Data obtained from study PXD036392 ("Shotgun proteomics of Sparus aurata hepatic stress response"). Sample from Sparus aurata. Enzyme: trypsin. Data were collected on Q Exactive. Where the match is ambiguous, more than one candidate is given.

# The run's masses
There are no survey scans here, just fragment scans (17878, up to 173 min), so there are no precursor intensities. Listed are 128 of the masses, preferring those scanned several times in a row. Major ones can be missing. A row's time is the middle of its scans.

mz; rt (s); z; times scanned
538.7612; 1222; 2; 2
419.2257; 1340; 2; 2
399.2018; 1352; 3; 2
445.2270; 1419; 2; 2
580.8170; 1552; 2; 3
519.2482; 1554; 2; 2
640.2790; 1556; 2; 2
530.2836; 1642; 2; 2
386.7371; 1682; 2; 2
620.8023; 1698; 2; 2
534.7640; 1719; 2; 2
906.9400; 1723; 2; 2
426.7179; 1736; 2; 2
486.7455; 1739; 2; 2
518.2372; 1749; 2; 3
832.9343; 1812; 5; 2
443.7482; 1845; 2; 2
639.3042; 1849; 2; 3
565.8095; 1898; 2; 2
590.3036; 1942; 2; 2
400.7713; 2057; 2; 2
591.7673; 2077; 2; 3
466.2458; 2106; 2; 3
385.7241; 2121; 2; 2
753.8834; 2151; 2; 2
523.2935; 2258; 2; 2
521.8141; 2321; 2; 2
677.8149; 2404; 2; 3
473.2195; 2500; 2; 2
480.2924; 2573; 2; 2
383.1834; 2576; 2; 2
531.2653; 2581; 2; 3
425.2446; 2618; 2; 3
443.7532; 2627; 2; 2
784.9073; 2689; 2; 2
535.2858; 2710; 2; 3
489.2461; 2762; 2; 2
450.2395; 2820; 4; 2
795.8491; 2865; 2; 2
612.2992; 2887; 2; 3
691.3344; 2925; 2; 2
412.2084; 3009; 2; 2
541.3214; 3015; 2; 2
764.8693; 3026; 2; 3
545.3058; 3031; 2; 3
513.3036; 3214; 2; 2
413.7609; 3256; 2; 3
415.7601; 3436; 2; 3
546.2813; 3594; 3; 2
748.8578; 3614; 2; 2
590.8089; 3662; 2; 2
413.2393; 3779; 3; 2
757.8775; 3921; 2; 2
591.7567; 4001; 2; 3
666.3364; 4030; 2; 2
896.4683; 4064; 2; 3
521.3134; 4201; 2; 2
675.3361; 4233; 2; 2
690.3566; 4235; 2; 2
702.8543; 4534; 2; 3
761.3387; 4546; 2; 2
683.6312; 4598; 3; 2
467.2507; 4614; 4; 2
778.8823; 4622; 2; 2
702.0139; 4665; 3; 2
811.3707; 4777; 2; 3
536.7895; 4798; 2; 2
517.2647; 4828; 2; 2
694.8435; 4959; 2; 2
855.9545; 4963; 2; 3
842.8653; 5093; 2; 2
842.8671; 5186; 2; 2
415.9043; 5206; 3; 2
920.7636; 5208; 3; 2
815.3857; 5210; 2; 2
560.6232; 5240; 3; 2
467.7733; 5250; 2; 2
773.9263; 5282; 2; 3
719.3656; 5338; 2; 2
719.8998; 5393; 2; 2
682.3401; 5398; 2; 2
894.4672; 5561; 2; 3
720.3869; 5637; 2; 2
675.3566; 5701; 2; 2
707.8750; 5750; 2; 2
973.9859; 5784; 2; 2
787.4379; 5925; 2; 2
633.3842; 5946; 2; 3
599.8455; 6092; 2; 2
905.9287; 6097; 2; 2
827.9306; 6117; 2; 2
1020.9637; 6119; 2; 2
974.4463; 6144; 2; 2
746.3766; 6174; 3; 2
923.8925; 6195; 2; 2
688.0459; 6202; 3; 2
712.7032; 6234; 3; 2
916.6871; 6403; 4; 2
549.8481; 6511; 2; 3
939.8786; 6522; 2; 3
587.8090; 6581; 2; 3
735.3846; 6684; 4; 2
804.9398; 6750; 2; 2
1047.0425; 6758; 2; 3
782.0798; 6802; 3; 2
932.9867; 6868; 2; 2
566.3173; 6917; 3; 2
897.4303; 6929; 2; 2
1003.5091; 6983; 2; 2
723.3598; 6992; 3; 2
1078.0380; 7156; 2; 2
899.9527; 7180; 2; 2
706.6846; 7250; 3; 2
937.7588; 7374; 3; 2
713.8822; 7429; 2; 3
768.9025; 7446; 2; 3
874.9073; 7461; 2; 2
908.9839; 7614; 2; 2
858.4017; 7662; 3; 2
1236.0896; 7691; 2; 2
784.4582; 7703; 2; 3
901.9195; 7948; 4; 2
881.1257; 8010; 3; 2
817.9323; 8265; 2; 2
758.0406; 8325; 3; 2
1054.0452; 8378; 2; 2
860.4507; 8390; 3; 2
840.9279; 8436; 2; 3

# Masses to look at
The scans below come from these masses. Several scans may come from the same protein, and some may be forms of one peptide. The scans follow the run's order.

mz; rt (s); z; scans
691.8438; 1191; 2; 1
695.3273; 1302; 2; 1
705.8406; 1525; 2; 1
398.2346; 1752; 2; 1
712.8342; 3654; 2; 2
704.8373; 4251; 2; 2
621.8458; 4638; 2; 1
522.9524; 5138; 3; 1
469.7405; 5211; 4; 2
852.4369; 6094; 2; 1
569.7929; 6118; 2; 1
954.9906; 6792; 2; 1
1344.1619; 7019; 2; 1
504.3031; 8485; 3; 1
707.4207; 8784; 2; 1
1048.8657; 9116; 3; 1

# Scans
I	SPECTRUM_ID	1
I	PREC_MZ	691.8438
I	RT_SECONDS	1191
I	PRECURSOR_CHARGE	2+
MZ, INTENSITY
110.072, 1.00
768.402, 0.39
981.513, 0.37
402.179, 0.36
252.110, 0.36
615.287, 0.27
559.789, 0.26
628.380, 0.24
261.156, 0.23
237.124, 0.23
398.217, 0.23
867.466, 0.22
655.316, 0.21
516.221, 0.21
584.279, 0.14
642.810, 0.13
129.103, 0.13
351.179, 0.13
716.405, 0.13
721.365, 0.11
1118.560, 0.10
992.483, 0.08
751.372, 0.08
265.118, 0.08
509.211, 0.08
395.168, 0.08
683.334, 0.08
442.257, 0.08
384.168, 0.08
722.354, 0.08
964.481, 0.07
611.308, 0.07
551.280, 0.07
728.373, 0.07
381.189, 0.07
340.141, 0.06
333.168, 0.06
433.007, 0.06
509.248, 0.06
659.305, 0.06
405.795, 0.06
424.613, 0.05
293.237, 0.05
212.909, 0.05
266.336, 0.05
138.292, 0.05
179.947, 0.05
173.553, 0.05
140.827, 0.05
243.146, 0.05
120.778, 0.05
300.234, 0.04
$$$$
Identified fragments:
261.156: y2
398.217: y3
584.279: y5
655.316: y6
768.402: y7
867.466: y8
981.513: y9
1118.560: y10
559.789: y10++
265.118: b2
402.179: b3
516.221: b4
615.287: b5
728.373: b6
129.103: y1-H2O
243.146: y2-H2O
381.189: y3-NH3
509.248: y4-H2O
751.372: y7-NH3
964.481: y9-NH3
551.280: y10-NH3++
384.168: b3-H2O
237.124: a2
683.334: precursor-NH3++
252.110: internal-HN
351.179: internal-HNV
395.168: internal-AGEH
110.072: imm H
Suggested sequence: TYHNVIAGEHNK (prob. 0.99)

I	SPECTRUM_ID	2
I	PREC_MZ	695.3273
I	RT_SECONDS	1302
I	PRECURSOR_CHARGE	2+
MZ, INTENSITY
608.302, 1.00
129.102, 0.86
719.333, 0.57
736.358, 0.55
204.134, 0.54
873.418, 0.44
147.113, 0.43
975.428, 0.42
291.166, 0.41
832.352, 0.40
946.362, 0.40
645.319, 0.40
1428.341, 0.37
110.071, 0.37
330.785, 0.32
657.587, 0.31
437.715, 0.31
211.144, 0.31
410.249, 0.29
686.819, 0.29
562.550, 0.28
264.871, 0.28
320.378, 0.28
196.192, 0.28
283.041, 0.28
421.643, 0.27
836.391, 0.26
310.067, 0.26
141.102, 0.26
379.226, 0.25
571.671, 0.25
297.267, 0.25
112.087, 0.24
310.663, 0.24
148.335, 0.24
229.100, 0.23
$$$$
Identified fragments:
147.113: y1
204.134: y2
291.166: y3
608.302: y6
736.358: y7
873.418: y8
129.102: y1-H2O
719.333: y7-NH3
110.071: imm H
Suggested sequence: N(+0.98)GSGSLHQGPYSGK (prob. 0.80); else NGSGSLHQGPYSGK as its M+1 isotope (prob. 0.05)
The 1 Da shift has two readings: isotope or deamidation.

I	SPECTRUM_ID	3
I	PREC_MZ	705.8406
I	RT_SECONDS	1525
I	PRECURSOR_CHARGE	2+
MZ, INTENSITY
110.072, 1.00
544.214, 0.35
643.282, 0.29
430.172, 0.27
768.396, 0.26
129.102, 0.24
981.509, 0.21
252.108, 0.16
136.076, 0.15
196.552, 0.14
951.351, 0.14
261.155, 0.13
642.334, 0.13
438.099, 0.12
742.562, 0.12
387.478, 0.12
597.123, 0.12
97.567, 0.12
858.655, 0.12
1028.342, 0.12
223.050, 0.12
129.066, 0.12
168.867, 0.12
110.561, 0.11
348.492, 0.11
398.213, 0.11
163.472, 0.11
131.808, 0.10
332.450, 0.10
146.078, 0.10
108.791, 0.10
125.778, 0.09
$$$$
Identified fragments:
261.155: y2
398.213: y3
768.396: y7
981.509: y9
430.172: b3
544.214: b4
643.282: b5
129.102: y1-H2O
129.066: internal-AG
252.108: internal-HN
110.072: imm H
136.076: imm Y
Suggested sequence: (+27.99)-TYHNVIAGEHNK (prob. 0.40)

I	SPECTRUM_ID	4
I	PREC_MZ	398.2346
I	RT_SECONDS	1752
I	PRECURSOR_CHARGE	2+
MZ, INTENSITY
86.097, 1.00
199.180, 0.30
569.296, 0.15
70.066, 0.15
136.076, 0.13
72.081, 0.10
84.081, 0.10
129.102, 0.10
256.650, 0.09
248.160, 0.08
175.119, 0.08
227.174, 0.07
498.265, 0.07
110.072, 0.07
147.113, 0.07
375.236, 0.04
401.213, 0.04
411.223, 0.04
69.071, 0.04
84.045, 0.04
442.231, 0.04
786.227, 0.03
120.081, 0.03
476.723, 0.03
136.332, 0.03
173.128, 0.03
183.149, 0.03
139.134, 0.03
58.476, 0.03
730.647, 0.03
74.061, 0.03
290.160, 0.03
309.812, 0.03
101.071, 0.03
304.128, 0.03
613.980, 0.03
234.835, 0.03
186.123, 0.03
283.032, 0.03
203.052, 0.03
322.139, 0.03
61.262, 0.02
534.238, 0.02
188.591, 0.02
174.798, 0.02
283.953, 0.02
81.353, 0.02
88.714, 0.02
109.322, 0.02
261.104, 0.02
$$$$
Identified fragments:
147.113: y1
248.160: y2
411.223: y3
569.296: y5
227.174: b2
129.102: y1-H2O
199.180: a2
304.128: internal-ASY-H2O
322.139: internal-ASY
74.061: imm T
84.081: imm K-NH3
86.097: imm L/I
136.076: imm Y
Suggested sequence: LLASYTK (prob. 0.98)

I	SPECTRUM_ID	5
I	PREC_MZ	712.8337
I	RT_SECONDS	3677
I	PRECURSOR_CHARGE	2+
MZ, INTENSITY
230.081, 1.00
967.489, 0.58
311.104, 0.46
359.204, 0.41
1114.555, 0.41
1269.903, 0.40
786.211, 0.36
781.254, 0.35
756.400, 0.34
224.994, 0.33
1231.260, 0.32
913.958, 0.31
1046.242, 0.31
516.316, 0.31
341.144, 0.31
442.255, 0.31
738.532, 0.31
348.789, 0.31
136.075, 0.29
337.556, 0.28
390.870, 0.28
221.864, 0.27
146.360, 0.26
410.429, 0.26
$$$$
Identified fragments:
359.204: y3
756.400: y7
967.489: y10
1114.555: y11
311.104: b2
136.075: imm Y
Suggested sequence: YM(+15.99)FGPGPSNVPSR (prob. 0.90)

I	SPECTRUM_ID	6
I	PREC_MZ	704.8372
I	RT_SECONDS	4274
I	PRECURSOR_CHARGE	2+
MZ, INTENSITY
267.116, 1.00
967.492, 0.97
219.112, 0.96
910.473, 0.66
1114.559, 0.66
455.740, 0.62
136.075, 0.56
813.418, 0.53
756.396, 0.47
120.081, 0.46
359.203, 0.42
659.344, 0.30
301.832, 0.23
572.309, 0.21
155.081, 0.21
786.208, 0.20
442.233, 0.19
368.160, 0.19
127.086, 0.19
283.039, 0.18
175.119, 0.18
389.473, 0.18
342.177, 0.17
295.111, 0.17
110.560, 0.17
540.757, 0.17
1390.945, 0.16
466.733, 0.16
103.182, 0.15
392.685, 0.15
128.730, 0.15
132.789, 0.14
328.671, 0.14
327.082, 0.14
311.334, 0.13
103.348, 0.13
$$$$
Compared with scan 5, this peptide measures about 15.99 Da lighter. The peaks in common include scan 5's y3, y7, y10 and y11. Moved by the same mass: scan 5's b2 to 295.111.
Identified fragments:
175.119: y1
359.203: y3
572.309: y5
659.344: y6
756.396: y7
813.418: y8
910.473: y9
455.740: y9++
967.492: y10
1114.559: y11
295.111: b2
342.177: y3-NH3
267.116: a2
127.086: internal-GP-CO
155.081: internal-GP
120.081: imm F
136.075: imm Y
Suggested sequence: YMFGPGPSNVPSR (prob. 0.99)

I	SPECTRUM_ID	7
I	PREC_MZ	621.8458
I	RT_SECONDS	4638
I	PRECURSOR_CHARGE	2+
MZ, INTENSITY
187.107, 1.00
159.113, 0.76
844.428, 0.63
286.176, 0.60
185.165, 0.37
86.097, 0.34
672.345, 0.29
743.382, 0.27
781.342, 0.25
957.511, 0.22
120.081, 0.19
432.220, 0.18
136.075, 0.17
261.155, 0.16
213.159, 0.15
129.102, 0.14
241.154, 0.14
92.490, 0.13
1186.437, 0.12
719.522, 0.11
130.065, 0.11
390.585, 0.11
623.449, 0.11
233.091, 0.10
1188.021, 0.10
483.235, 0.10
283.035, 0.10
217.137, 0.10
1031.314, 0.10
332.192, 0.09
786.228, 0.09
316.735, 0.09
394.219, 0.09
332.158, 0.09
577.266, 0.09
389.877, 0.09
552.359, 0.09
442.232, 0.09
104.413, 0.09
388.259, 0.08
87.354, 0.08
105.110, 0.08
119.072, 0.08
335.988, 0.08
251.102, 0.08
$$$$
Identified fragments:
261.155: y2
332.192: y3
672.345: y6
743.382: y7
844.428: y8
957.511: y9
187.107: b2
286.176: b3
129.102: y1-H2O
159.113: a2
185.165: internal-VI-CO
213.159: internal-VI
86.097: imm L/I
Suggested sequence: SVVITAGPWANK (prob. 0.99)

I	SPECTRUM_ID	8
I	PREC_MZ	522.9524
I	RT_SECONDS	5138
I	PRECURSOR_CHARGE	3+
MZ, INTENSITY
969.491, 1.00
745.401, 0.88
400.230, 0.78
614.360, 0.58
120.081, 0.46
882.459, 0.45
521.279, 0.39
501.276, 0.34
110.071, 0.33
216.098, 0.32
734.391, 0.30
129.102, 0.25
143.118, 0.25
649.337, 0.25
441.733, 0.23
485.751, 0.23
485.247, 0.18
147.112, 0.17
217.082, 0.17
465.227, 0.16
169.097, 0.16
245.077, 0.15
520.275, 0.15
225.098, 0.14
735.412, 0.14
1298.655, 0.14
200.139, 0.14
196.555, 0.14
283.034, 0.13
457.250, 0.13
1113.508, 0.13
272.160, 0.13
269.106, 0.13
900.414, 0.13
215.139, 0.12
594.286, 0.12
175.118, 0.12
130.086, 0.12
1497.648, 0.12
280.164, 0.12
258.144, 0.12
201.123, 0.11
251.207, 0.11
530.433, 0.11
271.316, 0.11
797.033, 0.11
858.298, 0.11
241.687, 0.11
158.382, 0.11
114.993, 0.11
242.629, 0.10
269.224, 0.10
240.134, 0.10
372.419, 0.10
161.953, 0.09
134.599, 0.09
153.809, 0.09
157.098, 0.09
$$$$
Identified fragments:
175.118: y1
400.230: y4
501.276: y5
614.360: y6
745.401: y7
882.459: y8
441.733: y8++
969.491: y9
485.247: y9++
649.337: y12++
734.391: y14++
157.098: b2
242.629: y5-NH3++
129.102: a2
169.097: internal-PA
201.123: internal-IS
215.139: internal-LT
216.098: internal-TN
225.098: internal-SH
269.106: internal-HM
272.160: internal-GLT
110.071: imm H
Suggested sequence: VGLTNISHMLTPAGR (prob. 0.99)

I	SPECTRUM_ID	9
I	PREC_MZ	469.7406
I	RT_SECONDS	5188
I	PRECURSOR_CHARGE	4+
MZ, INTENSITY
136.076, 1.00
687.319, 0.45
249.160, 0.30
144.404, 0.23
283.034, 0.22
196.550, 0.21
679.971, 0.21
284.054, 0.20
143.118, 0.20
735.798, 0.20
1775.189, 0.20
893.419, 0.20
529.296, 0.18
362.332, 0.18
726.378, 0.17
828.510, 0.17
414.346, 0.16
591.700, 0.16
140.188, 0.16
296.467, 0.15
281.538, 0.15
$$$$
Identified fragments: no ion series assigned
Suggested sequence: unknown

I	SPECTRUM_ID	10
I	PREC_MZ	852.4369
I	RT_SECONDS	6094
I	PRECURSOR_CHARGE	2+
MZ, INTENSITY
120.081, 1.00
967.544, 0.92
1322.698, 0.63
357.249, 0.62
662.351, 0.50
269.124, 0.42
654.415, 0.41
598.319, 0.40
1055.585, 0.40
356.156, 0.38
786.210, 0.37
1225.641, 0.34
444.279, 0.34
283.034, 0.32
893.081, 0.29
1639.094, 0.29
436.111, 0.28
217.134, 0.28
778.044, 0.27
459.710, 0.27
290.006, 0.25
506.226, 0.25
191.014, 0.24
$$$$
Identified fragments:
357.249: y3
444.279: y4
654.415: y6
967.544: y9
1225.641: y12
1322.698: y13
269.124: internal-PGN
356.156: internal-PGNS
120.081: imm F
Suggested sequence: FSFPGNSPSEPISPLK (prob. 0.90)

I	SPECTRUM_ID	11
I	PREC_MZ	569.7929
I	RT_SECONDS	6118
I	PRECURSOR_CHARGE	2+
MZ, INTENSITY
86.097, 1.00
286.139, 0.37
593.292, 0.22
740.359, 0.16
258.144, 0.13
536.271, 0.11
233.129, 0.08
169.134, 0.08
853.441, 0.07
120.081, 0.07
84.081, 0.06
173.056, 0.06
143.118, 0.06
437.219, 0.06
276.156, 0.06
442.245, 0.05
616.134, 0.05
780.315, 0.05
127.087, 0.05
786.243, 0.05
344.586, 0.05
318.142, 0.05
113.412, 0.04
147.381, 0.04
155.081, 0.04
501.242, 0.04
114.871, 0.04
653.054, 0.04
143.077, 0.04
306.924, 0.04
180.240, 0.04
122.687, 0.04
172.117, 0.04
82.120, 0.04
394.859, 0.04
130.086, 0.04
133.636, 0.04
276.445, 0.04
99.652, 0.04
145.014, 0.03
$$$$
Identified fragments:
276.156: y2
536.271: y4
593.292: y5
740.359: y6
853.441: y7
173.056: b2
286.139: b3
130.086: y1-NH3
258.144: a3
127.087: internal-GP-CO
155.081: internal-GP
318.142: internal-GPY
84.081: imm K-NH3
86.097: imm L/I
120.081: imm F
Suggested sequence: DGLLFGPYEK (prob. 0.99)

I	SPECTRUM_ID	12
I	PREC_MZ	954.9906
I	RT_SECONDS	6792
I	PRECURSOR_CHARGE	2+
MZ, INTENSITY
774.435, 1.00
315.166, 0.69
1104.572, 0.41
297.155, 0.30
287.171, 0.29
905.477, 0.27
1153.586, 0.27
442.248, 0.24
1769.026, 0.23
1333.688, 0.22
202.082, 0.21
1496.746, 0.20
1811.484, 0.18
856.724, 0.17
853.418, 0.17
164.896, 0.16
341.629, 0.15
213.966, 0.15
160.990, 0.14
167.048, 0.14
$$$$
Identified fragments:
774.435: y8
905.477: y9
1104.572: y11
202.082: b2
315.166: b3
297.155: b3-H2O
287.171: a3
Suggested sequence: NSLVYDIAQMPTGTTGIK (prob. 0.90)

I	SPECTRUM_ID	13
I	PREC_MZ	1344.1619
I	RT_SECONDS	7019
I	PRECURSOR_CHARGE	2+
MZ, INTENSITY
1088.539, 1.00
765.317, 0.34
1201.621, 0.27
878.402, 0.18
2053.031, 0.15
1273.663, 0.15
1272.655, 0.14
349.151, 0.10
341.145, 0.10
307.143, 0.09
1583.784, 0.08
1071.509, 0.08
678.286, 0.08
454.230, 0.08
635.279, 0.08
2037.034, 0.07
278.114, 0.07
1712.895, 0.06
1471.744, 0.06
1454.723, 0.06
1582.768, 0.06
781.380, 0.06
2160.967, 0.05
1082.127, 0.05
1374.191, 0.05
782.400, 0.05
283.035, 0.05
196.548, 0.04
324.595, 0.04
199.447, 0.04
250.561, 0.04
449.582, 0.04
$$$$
Identified fragments:
307.143: y2
678.286: y5
765.317: y6
878.402: y7
1088.539: y9
1201.621: y10
1272.655: y11
1471.744: y13
1712.895: y15
2053.031: y18
278.114: b2
349.151: b3
635.279: b6
1071.509: y9-NH3
1454.723: y13-NH3
341.145: internal-PNE
454.230: internal-PNEL
1273.663: y11 13C
Suggested sequence: YNAANTPNELQQAALPLLSNEQC(+57.02)K (prob. 0.99)

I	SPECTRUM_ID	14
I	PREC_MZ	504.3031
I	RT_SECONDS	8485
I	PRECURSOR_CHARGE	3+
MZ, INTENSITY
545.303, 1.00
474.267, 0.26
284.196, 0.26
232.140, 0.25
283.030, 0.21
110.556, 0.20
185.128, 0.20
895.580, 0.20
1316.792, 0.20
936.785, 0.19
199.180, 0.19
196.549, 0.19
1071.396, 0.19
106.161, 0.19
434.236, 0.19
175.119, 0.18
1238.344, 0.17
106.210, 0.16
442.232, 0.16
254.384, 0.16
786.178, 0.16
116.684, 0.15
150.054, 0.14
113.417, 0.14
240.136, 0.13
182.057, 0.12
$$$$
Identified fragments:
175.119: y1
232.140: y2
474.267: y4
545.303: y5
284.196: b3
Suggested sequence: LGLLGLANTLAIEGR (prob. 0.90)

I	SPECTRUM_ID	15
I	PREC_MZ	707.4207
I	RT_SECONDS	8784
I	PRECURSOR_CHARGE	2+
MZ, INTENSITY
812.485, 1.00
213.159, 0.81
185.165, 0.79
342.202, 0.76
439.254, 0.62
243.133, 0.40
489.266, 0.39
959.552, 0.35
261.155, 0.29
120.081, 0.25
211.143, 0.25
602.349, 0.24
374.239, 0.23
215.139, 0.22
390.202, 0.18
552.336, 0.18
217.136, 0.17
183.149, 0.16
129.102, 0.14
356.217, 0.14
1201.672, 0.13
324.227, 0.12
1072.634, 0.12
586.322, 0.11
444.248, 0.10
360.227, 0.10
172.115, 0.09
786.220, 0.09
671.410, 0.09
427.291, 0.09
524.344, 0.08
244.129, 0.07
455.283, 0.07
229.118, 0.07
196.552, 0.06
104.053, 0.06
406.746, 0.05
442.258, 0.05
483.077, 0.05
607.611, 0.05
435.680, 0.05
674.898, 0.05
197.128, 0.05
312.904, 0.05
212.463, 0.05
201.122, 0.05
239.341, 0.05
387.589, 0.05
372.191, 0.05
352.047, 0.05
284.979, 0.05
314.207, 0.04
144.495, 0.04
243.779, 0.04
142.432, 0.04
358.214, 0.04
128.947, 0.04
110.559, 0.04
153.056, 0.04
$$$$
Identified fragments:
261.155: y2
374.239: y3
489.266: y4
406.746: y7++
959.552: y8
1072.634: y9
1201.672: y10
213.159: b2
342.202: b3
455.283: b4
602.349: b5
812.485: b7
129.102: y1-H2O
244.129: y2-NH3
185.165: a2
314.207: a3
427.291: a4
183.149: internal-PL-CO
201.122: internal-LD-CO
211.143: internal-PL
215.139: internal-LE-CO
229.118: internal-LD
243.133: internal-LE
324.227: internal-PLL
356.217: internal-LEL
358.214: internal-LFP
372.191: internal-ELF-H2O
390.202: internal-ELF
439.254: internal-PLLD
552.336: internal-PLLDI
120.081: imm F
Suggested sequence: VLELFPLLDINK (prob. 0.99)

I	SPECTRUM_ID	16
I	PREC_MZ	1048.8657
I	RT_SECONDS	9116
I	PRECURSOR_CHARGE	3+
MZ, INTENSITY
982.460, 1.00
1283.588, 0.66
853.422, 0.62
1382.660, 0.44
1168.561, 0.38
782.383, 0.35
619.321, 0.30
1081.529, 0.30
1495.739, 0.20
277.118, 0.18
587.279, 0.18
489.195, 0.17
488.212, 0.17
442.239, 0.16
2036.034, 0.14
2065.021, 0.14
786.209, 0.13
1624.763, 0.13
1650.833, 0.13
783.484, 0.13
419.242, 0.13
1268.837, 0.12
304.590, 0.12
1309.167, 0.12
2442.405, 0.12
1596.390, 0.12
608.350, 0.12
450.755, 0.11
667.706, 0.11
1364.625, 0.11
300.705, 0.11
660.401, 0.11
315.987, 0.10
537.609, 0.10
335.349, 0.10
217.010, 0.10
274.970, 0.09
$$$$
Identified fragments:
419.242: y3
619.321: y5
782.383: y6
853.422: y7
1081.529: y9
1168.561: y10
1283.588: y11
1382.660: y12
1495.739: y13
488.212: b4-H2O
489.195: b4-NH3
587.279: b5-H2O
277.118: internal-FE
Suggested sequence: QTFEVETFKPLTVEIVDSVEAYAEMLR (prob. 0.90)

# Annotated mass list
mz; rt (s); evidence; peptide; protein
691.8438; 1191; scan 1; TYHNVIAGEHNK; chymotrypsin (Q4QY74)
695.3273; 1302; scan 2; N(+0.98)GSGSLHQGPYSGK (uncertain); HSD17B4
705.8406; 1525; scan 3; (+27.99)-TYHNVIAGEHNK (only a guess); chymotrypsin (Q4QY74), if the peptide is right
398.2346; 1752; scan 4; LLASYTK; CEL
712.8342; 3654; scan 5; YM(+15.99)FGPGPSNVPSR; AGXT
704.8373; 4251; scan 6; YMFGPGPSNVPSR; AGXT
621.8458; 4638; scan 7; SVVITAGPWANK; PIPOX
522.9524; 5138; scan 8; VGLTNISHMLTPAGR; DMGDH
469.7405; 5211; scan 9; not assigned; -
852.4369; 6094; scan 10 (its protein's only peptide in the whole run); FSFPGNSPSEPISPLK; GORASP2 (rests on one peptide)
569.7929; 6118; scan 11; DGLLFGPYEK; DMGDH
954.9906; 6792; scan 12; NSLVYDIAQMPTGTTGIK; HSPA4
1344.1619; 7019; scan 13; YNAANTPNELQQAALPLLSNEQC(+57.02)K; chymotrypsin (Q4QY74)
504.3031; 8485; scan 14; LGLLGLANTLAIEGR; HSD17B4
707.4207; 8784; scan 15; VLELFPLLDINK; DMGDH
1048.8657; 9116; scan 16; QTFEVETFKPLTVEIVDSVEAYAEMLR; efcab7

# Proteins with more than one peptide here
- Scans 1 and 13: 2 peptides of chymotrypsin (Q4QY74). These scans cover residues 39-50 and 124-147 of its 223 residues. Scan 3 may belong here too.
- Scans 2 and 14: 2 peptides of Peroxisomal multifunctional enzyme type 2 (HSD17B4, A0A671UV56). These scans cover residues 167-181 and 669-682 of its 735 residues.
- Scans 8, 11 and 15: 3 peptides of Dimethylglycine dehydrogenase, mitochondrial (DMGDH, A0A671VKX2). These scans cover residues 174-185, 310-319 and 567-581 of its 870 residues.